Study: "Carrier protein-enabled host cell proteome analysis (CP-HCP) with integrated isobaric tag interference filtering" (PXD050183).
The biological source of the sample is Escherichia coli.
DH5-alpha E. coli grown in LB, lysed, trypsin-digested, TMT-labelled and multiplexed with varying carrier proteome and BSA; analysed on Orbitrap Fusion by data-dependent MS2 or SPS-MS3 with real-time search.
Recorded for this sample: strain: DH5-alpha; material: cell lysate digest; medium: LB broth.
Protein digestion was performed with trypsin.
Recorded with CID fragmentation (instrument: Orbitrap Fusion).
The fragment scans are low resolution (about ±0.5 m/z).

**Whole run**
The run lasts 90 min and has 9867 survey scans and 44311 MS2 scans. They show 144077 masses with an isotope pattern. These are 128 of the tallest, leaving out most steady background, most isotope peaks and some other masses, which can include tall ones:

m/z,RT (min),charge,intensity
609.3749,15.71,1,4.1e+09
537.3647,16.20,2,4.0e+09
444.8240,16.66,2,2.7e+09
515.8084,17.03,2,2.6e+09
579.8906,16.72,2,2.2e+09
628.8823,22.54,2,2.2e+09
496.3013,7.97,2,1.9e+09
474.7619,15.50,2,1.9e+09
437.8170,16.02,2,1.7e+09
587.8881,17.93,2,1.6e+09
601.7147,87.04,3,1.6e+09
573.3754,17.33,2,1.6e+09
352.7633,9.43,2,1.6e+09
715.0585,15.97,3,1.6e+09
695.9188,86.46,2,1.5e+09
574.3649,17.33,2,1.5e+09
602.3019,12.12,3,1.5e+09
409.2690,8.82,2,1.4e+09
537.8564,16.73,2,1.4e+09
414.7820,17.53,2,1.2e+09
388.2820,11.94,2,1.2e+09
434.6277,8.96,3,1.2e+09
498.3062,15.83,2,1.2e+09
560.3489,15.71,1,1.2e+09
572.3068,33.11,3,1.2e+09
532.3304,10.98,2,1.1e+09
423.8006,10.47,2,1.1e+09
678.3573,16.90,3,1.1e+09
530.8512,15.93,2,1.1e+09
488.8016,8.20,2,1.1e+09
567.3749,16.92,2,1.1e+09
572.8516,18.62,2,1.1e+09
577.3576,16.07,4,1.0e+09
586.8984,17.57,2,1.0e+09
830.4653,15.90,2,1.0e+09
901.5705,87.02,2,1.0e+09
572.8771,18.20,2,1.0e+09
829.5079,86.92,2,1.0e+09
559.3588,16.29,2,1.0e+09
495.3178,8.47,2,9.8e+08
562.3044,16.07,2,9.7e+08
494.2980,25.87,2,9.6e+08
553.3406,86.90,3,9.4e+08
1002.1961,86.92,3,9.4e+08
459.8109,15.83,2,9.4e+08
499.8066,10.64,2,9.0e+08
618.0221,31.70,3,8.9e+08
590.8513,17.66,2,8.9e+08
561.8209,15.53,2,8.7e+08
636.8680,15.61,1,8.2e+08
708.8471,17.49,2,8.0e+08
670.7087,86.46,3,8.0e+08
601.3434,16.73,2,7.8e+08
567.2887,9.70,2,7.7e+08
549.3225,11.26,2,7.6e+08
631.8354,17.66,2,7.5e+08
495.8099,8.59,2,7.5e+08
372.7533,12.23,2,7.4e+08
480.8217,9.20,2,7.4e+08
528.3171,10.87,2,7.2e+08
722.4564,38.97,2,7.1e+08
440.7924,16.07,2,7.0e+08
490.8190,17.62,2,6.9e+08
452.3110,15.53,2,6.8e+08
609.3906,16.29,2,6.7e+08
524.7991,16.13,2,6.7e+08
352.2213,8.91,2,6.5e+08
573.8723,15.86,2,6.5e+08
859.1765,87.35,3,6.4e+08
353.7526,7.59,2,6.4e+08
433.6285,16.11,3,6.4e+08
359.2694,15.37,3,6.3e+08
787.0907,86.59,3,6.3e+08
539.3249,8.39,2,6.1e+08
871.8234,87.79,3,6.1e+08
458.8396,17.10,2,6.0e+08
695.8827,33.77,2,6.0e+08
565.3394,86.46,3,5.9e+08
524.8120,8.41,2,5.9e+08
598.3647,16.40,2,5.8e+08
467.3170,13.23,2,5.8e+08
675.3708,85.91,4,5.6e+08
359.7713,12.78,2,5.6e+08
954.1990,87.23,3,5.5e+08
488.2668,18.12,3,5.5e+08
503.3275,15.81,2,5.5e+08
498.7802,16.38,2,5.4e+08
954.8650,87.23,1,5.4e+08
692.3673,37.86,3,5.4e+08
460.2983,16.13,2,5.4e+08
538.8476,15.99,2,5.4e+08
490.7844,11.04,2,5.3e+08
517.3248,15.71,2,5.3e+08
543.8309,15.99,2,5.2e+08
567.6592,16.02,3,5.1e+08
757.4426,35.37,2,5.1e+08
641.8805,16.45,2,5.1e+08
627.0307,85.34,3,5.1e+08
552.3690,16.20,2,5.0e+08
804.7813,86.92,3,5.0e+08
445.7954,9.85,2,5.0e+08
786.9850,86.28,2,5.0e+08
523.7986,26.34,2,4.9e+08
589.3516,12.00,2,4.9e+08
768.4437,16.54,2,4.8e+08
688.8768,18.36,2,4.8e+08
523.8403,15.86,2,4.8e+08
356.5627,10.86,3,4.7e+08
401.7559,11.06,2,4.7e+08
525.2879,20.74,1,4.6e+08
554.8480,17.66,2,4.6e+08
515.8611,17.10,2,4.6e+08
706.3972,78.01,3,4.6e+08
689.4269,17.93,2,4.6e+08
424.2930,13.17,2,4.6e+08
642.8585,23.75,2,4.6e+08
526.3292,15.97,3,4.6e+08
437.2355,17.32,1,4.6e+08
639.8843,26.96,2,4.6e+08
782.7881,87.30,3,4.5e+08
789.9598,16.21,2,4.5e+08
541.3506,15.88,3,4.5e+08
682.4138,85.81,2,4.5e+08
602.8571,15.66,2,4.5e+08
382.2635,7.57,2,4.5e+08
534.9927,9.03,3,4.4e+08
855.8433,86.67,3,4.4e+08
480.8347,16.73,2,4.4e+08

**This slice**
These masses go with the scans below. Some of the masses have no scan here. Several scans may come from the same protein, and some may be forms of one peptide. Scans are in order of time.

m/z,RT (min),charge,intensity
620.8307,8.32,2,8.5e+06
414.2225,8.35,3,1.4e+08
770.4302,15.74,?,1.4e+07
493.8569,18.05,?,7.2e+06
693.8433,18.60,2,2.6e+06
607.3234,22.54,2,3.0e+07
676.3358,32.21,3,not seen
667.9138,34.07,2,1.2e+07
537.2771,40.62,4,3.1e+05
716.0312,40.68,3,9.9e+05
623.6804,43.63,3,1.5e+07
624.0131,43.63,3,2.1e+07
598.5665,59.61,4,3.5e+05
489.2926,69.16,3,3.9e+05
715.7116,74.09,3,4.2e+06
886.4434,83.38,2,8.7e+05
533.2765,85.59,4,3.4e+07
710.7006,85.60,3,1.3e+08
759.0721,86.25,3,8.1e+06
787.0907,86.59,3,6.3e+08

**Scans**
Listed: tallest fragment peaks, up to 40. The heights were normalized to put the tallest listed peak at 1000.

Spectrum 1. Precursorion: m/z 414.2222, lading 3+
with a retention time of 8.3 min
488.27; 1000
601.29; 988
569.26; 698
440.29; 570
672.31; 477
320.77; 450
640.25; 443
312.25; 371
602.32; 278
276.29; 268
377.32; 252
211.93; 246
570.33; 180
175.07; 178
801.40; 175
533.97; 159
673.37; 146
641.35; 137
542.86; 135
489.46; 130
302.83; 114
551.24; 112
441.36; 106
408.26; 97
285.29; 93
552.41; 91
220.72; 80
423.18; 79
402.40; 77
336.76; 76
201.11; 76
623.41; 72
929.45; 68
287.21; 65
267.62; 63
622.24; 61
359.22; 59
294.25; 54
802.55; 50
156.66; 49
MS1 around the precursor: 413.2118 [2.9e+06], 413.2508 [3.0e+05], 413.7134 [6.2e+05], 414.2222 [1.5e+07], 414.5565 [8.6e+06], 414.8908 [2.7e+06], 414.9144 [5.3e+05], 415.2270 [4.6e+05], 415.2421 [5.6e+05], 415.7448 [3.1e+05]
Rank 1: [+229.1629]-EEIAEQHR
Confidence in the match: 0.99
Not ruled out: none close
Protein: Formate acetyltransferase 1 (pflB, P09373)
Fragment annotation: 156.66 = y2(2+) | 175.07 = y1 | 220.72 = y3(2+) | 276.29 = y4-H2O(2+) | 285.29 = y4(2+) | 312.25 = y2 | 320.77 = y5(2+) | 336.76 = b4(2+) | 359.22 = b1 | 377.32 = y6(2+) | 408.26 = precursor-H2O(3+) | 423.18 = y3-NH3 | 440.29 = y3 | 441.36 = y3 iso1 | 488.27 = b2 | 489.46 = b2 iso1 | 533.97 = b7(2+) | 551.24 = y4-H2O | 569.26 = y4 | 570.33 = y4 iso1 | 601.29 = b3 | 602.32 = b3 iso1 | 622.24 = y5-H2O | 640.25 = y5 | 641.35 = y5 iso1 | 672.31 = b4 | 673.37 = b4 iso1 | 801.40 = b5 | 802.55 = b5 iso1 | 929.45 = b6

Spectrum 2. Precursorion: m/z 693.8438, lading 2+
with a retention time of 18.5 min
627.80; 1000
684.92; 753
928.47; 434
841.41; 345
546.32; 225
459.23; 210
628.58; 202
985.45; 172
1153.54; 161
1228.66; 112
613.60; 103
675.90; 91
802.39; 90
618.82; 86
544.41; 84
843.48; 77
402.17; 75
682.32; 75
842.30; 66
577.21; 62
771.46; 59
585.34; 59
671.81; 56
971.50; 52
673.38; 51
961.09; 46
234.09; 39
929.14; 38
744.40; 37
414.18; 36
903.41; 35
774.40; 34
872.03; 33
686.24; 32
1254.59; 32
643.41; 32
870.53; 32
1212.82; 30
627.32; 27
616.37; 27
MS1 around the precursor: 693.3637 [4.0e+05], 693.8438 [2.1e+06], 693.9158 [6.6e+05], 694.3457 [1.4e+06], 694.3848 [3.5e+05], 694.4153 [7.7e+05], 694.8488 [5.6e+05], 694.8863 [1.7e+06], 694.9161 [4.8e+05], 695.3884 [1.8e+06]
Rank 1: [+229.1629]-YGYDISGPATN
Confidence in the match: 0.99
Not ruled out: none close
Protein: Formate acetyltransferase 1 (pflB, P09373)
Fragment annotation: 234.09 = y2 | 402.17 = y4 | 459.23 = y5 | 546.32 = y6 | 585.34 = a3 | 684.92 = precursor-H2O(2+) | 774.40 = y8 | 841.41 = b5 | 842.30 = b5 iso1 | 928.47 = b6 | 985.45 = b7 | 1153.54 = b9 | 1254.59 = b10

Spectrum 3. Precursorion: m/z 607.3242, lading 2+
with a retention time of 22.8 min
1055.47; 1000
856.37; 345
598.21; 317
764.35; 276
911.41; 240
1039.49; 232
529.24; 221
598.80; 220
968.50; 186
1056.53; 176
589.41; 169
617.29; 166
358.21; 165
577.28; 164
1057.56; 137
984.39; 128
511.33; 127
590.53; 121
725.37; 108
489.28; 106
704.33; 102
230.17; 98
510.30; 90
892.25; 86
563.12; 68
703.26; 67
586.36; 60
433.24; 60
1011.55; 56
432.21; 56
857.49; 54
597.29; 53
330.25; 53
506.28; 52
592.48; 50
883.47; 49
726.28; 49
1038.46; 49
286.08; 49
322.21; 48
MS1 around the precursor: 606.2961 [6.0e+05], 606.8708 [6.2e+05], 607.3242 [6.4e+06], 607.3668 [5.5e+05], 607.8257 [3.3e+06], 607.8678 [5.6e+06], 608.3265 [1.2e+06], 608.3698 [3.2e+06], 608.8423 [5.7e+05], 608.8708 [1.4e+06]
Rank 1: [+229.1629]-QMQFFGAR
Confidence in the match: 0.99
Not ruled out: none close
Protein: Formate acetyltransferase 1 (pflB, P09373) (or a close relative)
Fragment annotation: 286.08 = y3-NH3 | 330.25 = a1 | 358.21 = b1 | 432.21 = y4-H2O | 433.24 = y4-NH3 | 489.28 = b2 | 589.41 = a3 | 597.29 = y5 | 598.21 = precursor-H2O(2+) | 617.29 = b3 | 725.37 = y6 | 726.28 = y6 iso1 | 764.35 = b4 | 856.37 = y7 | 857.49 = y7 iso1 | 883.47 = a5 | 911.41 = b5 | 968.50 = b6 | 1011.55 = a7 | 1039.49 = b7

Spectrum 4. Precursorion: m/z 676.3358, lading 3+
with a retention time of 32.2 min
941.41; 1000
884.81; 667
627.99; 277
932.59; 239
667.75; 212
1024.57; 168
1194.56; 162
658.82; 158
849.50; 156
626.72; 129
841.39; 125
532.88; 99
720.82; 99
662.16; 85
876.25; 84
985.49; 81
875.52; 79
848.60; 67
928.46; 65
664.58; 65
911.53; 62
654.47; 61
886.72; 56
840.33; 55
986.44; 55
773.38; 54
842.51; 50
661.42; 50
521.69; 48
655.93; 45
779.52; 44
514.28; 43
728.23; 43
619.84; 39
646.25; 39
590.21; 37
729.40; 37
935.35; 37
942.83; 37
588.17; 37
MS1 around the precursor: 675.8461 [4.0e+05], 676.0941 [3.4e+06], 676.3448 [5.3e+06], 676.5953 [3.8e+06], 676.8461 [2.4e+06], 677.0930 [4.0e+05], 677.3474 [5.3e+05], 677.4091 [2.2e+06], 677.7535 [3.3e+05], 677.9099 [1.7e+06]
Relative to scan 2, this peptide measures about 640.31 Da heavier. The peaks in common include scan 2's b5, b6 and b7.
Rank 1: [+229.1629]-YGYDISGPATNAQEAIQ
Confidence in the match: 0.90
Not ruled out: none close
Protein: Formate acetyltransferase 1 (pflB, P09373)
Fragment annotation: 532.88 = b8-H2O(2+) | 588.17 = y5 | 627.99 = b10(2+) | 720.82 = b12(2+) | 728.23 = b4 | 773.38 = y7 | 841.39 = b5 | 842.51 = b5 iso1 | 875.52 = b15-H2O(2+) | 884.81 = b15(2+) | 928.46 = b6 | 941.41 = b16(2+) | 985.49 = b7 | 986.44 = b7 iso1 | 1024.57 = y10-H2O

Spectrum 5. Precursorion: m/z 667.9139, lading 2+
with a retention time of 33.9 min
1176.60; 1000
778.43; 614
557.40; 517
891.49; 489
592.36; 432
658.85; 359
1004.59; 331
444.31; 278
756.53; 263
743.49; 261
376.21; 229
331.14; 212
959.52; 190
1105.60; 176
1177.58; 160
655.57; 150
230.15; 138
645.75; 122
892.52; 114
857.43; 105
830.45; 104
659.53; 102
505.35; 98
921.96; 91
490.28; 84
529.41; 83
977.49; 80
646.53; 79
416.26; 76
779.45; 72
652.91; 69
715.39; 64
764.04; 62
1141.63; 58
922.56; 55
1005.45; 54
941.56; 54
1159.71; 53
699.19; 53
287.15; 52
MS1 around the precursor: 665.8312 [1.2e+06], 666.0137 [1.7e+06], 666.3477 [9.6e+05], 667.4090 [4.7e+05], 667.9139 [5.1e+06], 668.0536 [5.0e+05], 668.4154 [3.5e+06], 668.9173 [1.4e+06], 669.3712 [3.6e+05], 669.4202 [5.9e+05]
Rank 1: [+229.1629]-TILWSEK[+229.1629]
Confidence in the match: 0.99
Not ruled out: none close
Protein: Formate acetyltransferase 1 (pflB, P09373)
Fragment annotation: 331.14 = b1 | 376.21 = y1 | 416.26 = a2 | 444.31 = b2 | 505.35 = y2 | 529.41 = a3 | 557.40 = b3 | 592.36 = y3 | 658.85 = precursor-H2O(2+) | 715.39 = a4 | 743.49 = b4 | 778.43 = y4 | 779.45 = y4 iso1 | 830.45 = b5 | 891.49 = y5 | 892.52 = y5 iso1 | 941.56 = b6-H2O | 959.52 = b6 | 1004.59 = y6 | 1005.45 = y6 iso1

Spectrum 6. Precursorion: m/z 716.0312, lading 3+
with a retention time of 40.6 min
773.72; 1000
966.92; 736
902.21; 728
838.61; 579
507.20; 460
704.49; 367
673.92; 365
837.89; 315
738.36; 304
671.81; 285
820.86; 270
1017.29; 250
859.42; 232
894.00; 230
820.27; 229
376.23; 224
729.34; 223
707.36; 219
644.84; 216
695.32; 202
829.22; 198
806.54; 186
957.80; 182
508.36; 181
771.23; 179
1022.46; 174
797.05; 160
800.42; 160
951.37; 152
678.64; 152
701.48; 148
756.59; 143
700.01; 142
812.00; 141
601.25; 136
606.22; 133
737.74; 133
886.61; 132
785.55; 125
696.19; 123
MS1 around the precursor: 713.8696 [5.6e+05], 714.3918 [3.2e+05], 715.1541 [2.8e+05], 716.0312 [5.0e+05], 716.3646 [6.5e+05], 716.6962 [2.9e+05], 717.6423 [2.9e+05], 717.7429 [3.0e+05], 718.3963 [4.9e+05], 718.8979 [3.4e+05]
Rank 1: ITEQEAQEM[+15.9949]VDHLVMK[+229.1629]
Confidence in the match: 0.98
Not ruled out: none close
Protein: Formate acetyltransferase 1 (pflB, P09373)
Fragment annotation: 376.23 = y1 | 507.20 = y2 | 508.36 = y2 iso1 | 601.25 = b5 | 606.22 = y3 | 644.84 = y14(3+) | 673.92 = y9(2+) | 678.64 = y15(3+) | 701.48 = y4-H2O | 738.36 = y10(2+) | 771.23 = b13(2+) | 773.72 = y11(2+) | 800.42 = b7 | 820.86 = b14(2+) | 837.89 = y12(2+) | 902.21 = y13(2+) | 966.92 = y14(2+) | 1017.29 = y15(2+)

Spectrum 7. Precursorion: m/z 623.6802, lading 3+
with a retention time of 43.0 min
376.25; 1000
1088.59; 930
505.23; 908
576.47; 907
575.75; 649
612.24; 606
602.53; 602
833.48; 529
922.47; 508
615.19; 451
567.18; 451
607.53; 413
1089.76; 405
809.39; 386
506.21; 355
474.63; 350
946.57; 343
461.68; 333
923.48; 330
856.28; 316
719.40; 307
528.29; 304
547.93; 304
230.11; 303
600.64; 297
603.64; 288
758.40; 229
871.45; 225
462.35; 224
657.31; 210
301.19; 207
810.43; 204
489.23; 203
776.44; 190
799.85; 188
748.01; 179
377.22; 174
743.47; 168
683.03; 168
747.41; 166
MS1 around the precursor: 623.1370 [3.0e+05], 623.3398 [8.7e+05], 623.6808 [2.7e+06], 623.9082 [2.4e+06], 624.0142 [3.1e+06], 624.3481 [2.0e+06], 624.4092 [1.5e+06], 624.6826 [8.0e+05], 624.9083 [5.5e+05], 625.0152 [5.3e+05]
Rank 1: [+229.1629]-TMLYAINGGVDEK[+229.1629]
Confidence in the match: 0.99
Not ruled out: none close
Protein: Formate acetyltransferase 1 (pflB, P09373)
Fragment annotation: 376.25 = y1 | 377.22 = y1 iso1 | 461.68 = b6(2+) | 474.63 = y7(2+) | 505.23 = y2 | 506.21 = y2 iso1 | 575.75 = b9(2+) | 683.03 = b11(2+) | 719.40 = y4 | 747.41 = b12(2+) | 758.40 = y5-H2O | 776.44 = y5 | 809.39 = b5 | 810.43 = b5 iso1 | 833.48 = y6 | 922.47 = b6 | 923.48 = b6 iso1

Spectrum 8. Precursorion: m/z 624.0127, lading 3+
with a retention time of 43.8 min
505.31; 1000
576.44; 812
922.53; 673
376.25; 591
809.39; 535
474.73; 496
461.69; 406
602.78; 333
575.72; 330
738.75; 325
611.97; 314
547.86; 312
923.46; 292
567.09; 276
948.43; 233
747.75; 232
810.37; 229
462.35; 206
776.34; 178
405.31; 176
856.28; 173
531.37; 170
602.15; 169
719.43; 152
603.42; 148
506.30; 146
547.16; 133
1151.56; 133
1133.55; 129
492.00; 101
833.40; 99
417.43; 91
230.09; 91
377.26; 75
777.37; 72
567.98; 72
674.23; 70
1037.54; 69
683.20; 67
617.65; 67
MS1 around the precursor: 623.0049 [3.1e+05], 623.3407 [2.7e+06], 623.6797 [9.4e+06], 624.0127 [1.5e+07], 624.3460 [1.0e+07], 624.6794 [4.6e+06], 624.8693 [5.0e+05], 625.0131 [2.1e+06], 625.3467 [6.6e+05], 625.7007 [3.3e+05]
Compared with scan 7, the neutral mass is about 1.00 Da heavier. Shared peaks include scan 7's b11(2+), b12(2+), y1, y2, y4, y5, y6 and y7(2+).
Rank 1: [+229.1629]-TMLYAIN[+0.9840]GGVDEK[+229.1629]
Confidence in the match: 0.99
Not ruled out: none close
Protein: Formate acetyltransferase 1 (pflB, P09373)
Fragment annotation: 376.25 = y1 | 377.26 = y1 iso1 | 405.31 = b5(2+) | 417.43 = y6(2+) | 461.69 = b6(2+) | 462.35 = b2 | 474.73 = y7(2+) | 505.31 = y2 | 506.30 = y2 iso1 | 531.37 = y8(2+) | 547.86 = b8(2+) | 567.09 = y9(2+) | 576.44 = b9(2+) | 603.42 = y3-NH3 | 674.23 = b11-H2O(2+) | 683.20 = b11(2+) | 719.43 = y4 | 738.75 = b12-H2O(2+) or b4 | 747.75 = b12(2+) | 776.34 = y5 | 777.37 = y5 iso1 | 809.39 = b5 | 810.37 = b5 iso1 | 833.40 = y6 | 922.53 = b6 | 923.46 = b6 iso1 | 948.43 = y7 | 1037.54 = b7 | 1133.55 = b9-H2O | 1151.56 = b9

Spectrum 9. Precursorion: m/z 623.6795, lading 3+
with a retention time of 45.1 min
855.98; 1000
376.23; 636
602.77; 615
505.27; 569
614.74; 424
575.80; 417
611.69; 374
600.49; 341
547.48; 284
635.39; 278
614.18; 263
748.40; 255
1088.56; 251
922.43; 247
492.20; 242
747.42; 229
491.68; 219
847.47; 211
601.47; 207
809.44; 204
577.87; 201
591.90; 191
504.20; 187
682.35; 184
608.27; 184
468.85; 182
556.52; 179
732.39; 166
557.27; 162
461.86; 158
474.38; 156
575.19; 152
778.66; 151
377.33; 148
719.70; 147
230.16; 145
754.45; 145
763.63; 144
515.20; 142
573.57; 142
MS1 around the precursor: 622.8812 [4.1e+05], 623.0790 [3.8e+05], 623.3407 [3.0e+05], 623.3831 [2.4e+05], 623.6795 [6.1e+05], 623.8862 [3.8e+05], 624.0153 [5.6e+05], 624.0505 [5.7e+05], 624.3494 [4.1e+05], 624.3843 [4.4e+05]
Same precursor as scan 7, but 2 min later. Shared peaks include that scan's b5, b6, b6(2+), b9(2+), b12(2+), y1, y2 and y7(2+).
Rank 1: [+229.1629]-TMLYAINGGVDEK[+229.1629]
Confidence in the match: 0.99
Not ruled out: none close
Protein: Formate acetyltransferase 1 (pflB, P09373)
Fragment annotation: 376.23 = y1 | 377.33 = y1 iso1 | 461.86 = b6(2+) | 474.38 = y7(2+) | 505.27 = y2 | 547.48 = b8(2+) | 575.80 = b9(2+) | 747.42 = b12(2+) | 809.44 = b5 | 922.43 = b6

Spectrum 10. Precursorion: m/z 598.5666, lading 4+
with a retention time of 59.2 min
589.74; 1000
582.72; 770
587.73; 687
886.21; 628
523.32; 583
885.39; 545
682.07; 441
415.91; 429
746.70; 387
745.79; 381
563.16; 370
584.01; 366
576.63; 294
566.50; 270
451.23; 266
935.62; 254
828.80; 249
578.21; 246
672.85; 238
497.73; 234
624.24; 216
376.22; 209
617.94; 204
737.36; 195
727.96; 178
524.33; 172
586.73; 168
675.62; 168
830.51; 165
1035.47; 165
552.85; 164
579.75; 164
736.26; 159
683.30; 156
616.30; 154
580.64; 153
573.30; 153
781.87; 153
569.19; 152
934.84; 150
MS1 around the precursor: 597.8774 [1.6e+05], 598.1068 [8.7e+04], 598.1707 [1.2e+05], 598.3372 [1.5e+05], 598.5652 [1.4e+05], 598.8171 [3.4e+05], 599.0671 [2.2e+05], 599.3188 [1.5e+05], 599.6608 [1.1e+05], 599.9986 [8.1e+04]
Rank 1: [+229.1629]-ITEQEAQEM[+15.9949]VDHLVM[+15.9949]K[+229.1629]
Confidence in the match: 0.99
Not ruled out: none close
Protein: Formate acetyltransferase 1 (pflB, P09373)
Fragment annotation: 376.22 = y1 | 497.73 = y10(3+) | 523.32 = y2 | 524.33 = y2 iso1 | 573.30 = b3 | 579.75 = b8(2+) | 682.07 = y9(2+) | 745.79 = y10(2+) | 781.87 = y11(2+) | 828.80 = b12(2+) | 830.51 = b5 | 885.39 = b13(2+) | 934.84 = b14(2+)

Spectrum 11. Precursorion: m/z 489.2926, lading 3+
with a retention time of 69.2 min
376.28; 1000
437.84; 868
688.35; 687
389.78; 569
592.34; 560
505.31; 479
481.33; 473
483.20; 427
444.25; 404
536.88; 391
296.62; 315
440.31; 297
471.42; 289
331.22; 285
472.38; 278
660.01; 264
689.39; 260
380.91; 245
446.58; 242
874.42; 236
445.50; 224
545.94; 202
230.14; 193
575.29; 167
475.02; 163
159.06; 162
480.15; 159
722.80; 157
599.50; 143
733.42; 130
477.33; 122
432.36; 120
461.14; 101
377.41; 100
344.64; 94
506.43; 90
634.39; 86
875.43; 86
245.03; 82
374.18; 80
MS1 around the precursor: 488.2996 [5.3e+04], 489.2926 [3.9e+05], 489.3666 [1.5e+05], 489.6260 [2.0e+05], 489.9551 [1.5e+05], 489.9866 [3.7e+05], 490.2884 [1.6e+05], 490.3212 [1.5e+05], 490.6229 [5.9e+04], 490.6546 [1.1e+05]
Against scan 5, this peptide measures about 131.04 Da heavier. The peaks in common include that scan's y1, y2 and y3. Shifted by that mass: that scan's b2 to 575.29 (b3 here), b3 to 688.35 (b4 here).
Rank 1: [+229.1629]-MTILWSEK[+229.1629]
Confidence in the match: 0.99
Not ruled out: none close
Protein: Formate acetyltransferase 1 (pflB, P09373)
Fragment annotation: 159.06 = immonium W | 296.62 = y3(2+) | 344.64 = b4(2+) | 376.28 = y1 | 377.41 = y1 iso1 | 389.78 = y4(2+) | 437.84 = b5(2+) | 444.25 = b2-H2O | 446.58 = y5(2+) | 481.33 = b6(2+) | 483.20 = precursor-H2O(3+) | 505.31 = y2 | 506.43 = y2 iso1 | 536.88 = b7-H2O(2+) | 545.94 = b7(2+) | 575.29 = b3 | 592.34 = y3 | 688.35 = b4 | 689.39 = b4 iso1 | 874.42 = b5 or y5-NH3

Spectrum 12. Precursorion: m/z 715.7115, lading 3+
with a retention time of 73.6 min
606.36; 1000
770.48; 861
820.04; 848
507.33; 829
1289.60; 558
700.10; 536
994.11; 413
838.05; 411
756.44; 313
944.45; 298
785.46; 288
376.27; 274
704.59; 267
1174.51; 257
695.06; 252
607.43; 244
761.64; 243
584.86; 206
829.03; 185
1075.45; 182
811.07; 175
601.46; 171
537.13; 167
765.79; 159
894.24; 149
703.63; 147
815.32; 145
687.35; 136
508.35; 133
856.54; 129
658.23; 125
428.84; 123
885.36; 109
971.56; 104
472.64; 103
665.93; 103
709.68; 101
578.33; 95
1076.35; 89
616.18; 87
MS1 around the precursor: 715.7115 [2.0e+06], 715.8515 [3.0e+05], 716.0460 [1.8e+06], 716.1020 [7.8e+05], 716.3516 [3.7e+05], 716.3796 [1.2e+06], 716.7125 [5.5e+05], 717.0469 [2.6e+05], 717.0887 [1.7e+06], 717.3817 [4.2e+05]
Compared with scan 6, the neutral mass is about 0.96 Da lighter. Shared peaks include that scan's y1, y2 and y3.
Rank 1: [+229.1629]-EQEAQEMVDHLVMK[+229.1629]
Confidence in the match: 0.99
Not ruled out: none close
Protein: Formate acetyltransferase 1 (pflB, P09373)
Fragment annotation: 376.27 = y1 | 428.84 = y5(2+) | 507.33 = y2 | 508.35 = y2 iso1 | 601.46 = y8(2+) | 606.36 = y3 | 607.43 = y3 iso1 | 616.18 = b3 | 665.93 = y9(2+) | 687.35 = b4 | 709.68 = precursor-H2O(3+) | 756.44 = y11-H2O(2+) | 765.79 = y11(2+) | 770.48 = b11(2+) | 811.07 = b12-H2O(2+) | 815.32 = b5 | 820.04 = b12(2+) | 856.54 = y5 | 894.24 = y13(2+) | 944.45 = b6 | 971.56 = y6 | 1075.45 = b7 | 1076.35 = b7 iso1 | 1174.51 = b8 | 1289.60 = b9

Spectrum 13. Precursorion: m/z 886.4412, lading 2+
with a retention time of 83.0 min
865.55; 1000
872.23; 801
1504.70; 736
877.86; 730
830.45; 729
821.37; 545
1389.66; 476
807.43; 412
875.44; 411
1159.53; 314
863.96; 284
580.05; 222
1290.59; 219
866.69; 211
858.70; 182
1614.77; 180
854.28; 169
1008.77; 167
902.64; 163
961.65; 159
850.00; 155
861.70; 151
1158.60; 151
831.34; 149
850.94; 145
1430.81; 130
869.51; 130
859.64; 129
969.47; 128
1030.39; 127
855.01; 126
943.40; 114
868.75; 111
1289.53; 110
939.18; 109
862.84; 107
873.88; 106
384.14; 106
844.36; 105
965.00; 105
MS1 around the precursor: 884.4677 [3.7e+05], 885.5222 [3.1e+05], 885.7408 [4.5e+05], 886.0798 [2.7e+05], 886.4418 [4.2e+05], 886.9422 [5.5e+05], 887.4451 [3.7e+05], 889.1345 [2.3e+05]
Rank 1: [+229.1629]-ITEQEAQEMVDHL
Confidence in the match: 0.30
Not ruled out: none close
Protein: Formate acetyltransferase 1 (pflB, P09373), if the peptide is right
Fragment annotation: 384.14 = y3 | 821.37 = b12(2+) | 830.45 = b5 | 831.34 = b5 iso1 | 854.28 = y7-NH3 | 877.86 = precursor-H2O(2+) | 1158.60 = b8 | 1289.53 = b9

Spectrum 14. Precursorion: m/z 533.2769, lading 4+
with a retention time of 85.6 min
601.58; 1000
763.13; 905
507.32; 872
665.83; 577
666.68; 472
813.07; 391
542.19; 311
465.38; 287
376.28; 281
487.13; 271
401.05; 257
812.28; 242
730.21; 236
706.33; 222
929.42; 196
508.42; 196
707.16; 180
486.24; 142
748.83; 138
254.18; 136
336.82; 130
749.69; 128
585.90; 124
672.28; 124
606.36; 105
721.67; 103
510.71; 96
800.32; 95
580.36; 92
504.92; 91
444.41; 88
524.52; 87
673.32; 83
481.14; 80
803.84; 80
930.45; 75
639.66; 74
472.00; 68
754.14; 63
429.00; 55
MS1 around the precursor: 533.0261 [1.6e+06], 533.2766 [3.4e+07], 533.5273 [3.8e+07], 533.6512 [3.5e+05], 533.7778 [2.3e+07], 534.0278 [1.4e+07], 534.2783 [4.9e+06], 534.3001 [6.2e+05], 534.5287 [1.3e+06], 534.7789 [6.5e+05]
Against scan 12, this peptide measures about 15.03 Da lighter. Shared peaks include scan 12's y1, y2, y3, y5(2+), y8(2+) and y9(2+). Shifted by that mass, divided by the ion's charge: that scan's b4 to 672.28 (b6 here), b5 to 800.32 (b7 here), b6 to 929.42 (b8 here), b11(2+) to 763.13 (b13(2+) here), b12(2+) to 812.28 (b14(2+) here).
Rank 1: ITEQEAQEMVDHLVMK[+229.1629]
Confidence in the match: 0.99
Not ruled out: none close
Protein: Formate acetyltransferase 1 (pflB, P09373)
Fragment annotation: 254.18 = y2(2+) | 336.82 = b6(2+) | 376.28 = y1 | 429.00 = y5(2+) | 465.38 = b8(2+) | 486.24 = y6(2+) | 487.13 = y10(3+) | 507.32 = y2 | 508.42 = y2 iso1 | 510.71 = y11(3+) | 580.36 = b10(2+) | 601.58 = y8(2+) | 606.36 = y3 | 639.66 = y14(3+) | 665.83 = y9(2+) | 672.28 = b6 | 706.33 = b12(2+) | 730.21 = y10(2+) | 754.14 = b13-H2O(2+) | 763.13 = b13(2+) | 800.32 = b7 | 812.28 = b14(2+) | 929.42 = b8 | 930.45 = b8 iso1

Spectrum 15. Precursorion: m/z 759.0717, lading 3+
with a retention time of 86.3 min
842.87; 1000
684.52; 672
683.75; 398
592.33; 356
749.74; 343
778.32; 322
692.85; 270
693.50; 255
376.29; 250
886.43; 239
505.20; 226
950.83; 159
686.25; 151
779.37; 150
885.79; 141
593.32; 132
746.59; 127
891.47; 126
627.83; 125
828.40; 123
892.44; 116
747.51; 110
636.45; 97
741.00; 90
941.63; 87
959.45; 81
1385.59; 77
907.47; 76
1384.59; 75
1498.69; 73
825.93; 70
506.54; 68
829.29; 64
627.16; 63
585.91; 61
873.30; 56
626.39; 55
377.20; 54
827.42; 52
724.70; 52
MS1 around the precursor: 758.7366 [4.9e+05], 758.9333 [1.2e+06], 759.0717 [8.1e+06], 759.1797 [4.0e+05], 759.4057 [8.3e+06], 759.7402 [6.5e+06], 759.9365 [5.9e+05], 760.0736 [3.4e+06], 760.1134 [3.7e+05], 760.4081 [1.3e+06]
Compared with scan 11, the neutral mass is about 809.34 Da heavier. Recurring here: scan 11's y1, y2 and y3. Moved by the same mass, divided by the ion's charge: that scan's b3 to 1384.59 (b11 here), b4(2+) to 749.74 (b12(2+) here), b5(2+) to 842.87 (b13(2+) here), b6(2+) to 886.43 (b14(2+) here), b7(2+) to 950.83 (b15(2+) here).
Rank 1: [+229.1629]-MGPSPEPNMTILWSEK[+229.1629]
Confidence in the match: 0.90
Not ruled out: none close
Protein: Formate acetyltransferase 1 (pflB, P09373)
Fragment annotation: 376.29 = y1 | 377.20 = y1 iso1 | 505.20 = y2 | 585.91 = b9(2+) | 592.33 = y3 | 593.32 = y3 iso1 | 627.16 = b10-H2O(2+) | 636.45 = b10(2+) | 683.75 = b11-H2O(2+) | 692.85 = b11(2+) | 724.70 = y10(2+) | 749.74 = b12(2+) | 778.32 = y4 | 779.37 = y4 iso1 | 828.40 = b6 | 829.29 = b6 iso1 | 842.87 = b13(2+) | 886.43 = b14(2+) | 891.47 = y5 | 907.47 = b7-H2O | 941.63 = b15-H2O(2+) | 950.83 = b15(2+) | 1384.59 = b11 | 1385.59 = b11 iso1

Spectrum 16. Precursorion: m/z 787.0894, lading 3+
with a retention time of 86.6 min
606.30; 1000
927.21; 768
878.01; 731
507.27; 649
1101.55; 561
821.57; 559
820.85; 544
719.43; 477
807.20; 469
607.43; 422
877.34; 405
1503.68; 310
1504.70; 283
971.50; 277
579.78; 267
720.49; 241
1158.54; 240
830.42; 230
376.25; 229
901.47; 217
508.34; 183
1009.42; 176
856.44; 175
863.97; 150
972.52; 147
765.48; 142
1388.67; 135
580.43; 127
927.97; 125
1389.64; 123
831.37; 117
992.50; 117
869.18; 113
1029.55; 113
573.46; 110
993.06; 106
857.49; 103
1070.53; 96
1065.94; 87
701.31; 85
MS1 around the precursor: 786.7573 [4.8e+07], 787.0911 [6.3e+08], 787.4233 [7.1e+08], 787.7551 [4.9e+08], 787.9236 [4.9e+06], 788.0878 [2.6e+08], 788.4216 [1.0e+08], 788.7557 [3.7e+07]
Relative to scan 14, the neutral mass is about 229.17 Da heavier. The peaks in common include that scan's y1, y2 and y3. Shifted by that mass, divided by the ion's charge: scan 14's b6 to 901.47, b7 to 1029.55, b8 to 1158.54, b8(2+) to 579.78, b12(2+) to 820.85.
Rank 1: [+229.1629]-ITEQEAQEMVDHLVMK[+229.1629]
Confidence in the match: 0.99
Not ruled out: none close
Protein: Formate acetyltransferase 1 (pflB, P09373)
Fragment annotation: 376.25 = y1 | 507.27 = y2 | 508.34 = y2 iso1 | 579.78 = b8(2+) | 606.30 = y3 | 607.43 = y3 iso1 | 701.31 = b4 | 719.43 = y4 | 720.49 = y4 iso1 | 765.48 = y11(2+) | 820.85 = b12(2+) | 830.42 = b5 | 831.37 = b5 iso1 | 856.44 = y5 | 857.49 = y5 iso1 | 877.34 = b13(2+) | 901.47 = b6 | 927.21 = b14(2+) | 971.50 = y6 | 972.52 = y6 iso1 | 992.50 = b15(2+) | 1009.42 = y15(2+) | 1029.55 = b7 | 1070.53 = y7 | 1158.54 = b8 | 1388.67 = b10 | 1389.64 = b10 iso1 | 1503.68 = b11 | 1504.70 = b11 iso1

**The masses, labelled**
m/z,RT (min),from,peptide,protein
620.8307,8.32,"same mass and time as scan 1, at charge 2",[+229.1629]-EEIAEQHR,pflB
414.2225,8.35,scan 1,[+229.1629]-EEIAEQHR,pflB
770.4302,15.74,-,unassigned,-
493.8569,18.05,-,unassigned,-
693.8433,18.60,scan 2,[+229.1629]-YGYDISGPATN,pflB
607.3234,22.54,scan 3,[+229.1629]-QMQFFGAR,pflB (or a close relative)
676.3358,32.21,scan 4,[+229.1629]-YGYDISGPATNAQEAIQ,pflB
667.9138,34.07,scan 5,[+229.1629]-TILWSEK[+229.1629],pflB
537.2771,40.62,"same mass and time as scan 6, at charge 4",ITEQEAQEM[+15.9949]VDHLVMK[+229.1629],pflB
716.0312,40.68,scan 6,ITEQEAQEM[+15.9949]VDHLVMK[+229.1629],pflB
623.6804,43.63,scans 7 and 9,[+229.1629]-TMLYAINGGVDEK[+229.1629],pflB
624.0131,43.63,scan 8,[+229.1629]-TMLYAIN[+0.9840]GGVDEK[+229.1629],pflB
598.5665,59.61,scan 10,[+229.1629]-ITEQEAQEM[+15.9949]VDHLVM[+15.9949]K[+229.1629],pflB
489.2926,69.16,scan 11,[+229.1629]-MTILWSEK[+229.1629],pflB
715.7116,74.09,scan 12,[+229.1629]-EQEAQEMVDHLVMK[+229.1629],pflB
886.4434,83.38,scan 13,[+229.1629]-ITEQEAQEMVDHL (only a guess),"pflB, if the peptide is right"
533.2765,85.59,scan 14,ITEQEAQEMVDHLVMK[+229.1629],pflB
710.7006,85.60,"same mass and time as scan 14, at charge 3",ITEQEAQEMVDHLVMK[+229.1629],pflB
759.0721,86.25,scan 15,[+229.1629]-MGPSPEPNMTILWSEK[+229.1629],pflB
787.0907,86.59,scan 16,[+229.1629]-ITEQEAQEMVDHLVMK[+229.1629],pflB

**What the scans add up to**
- Scans 1, 2, 3, 4, 5, 6, 7, 8, 9, 10, 11, 12, 14, 15 and 16: 10 peptides of Formate acetyltransferase 1 (pflB, P09373). These scans cover residues 222-229, 241-257, 297-312, 364-379, 429-436 and 442-454 of its 760 residues. 1 of the peptides could also come from a close relative. Scan 13 may belong here too.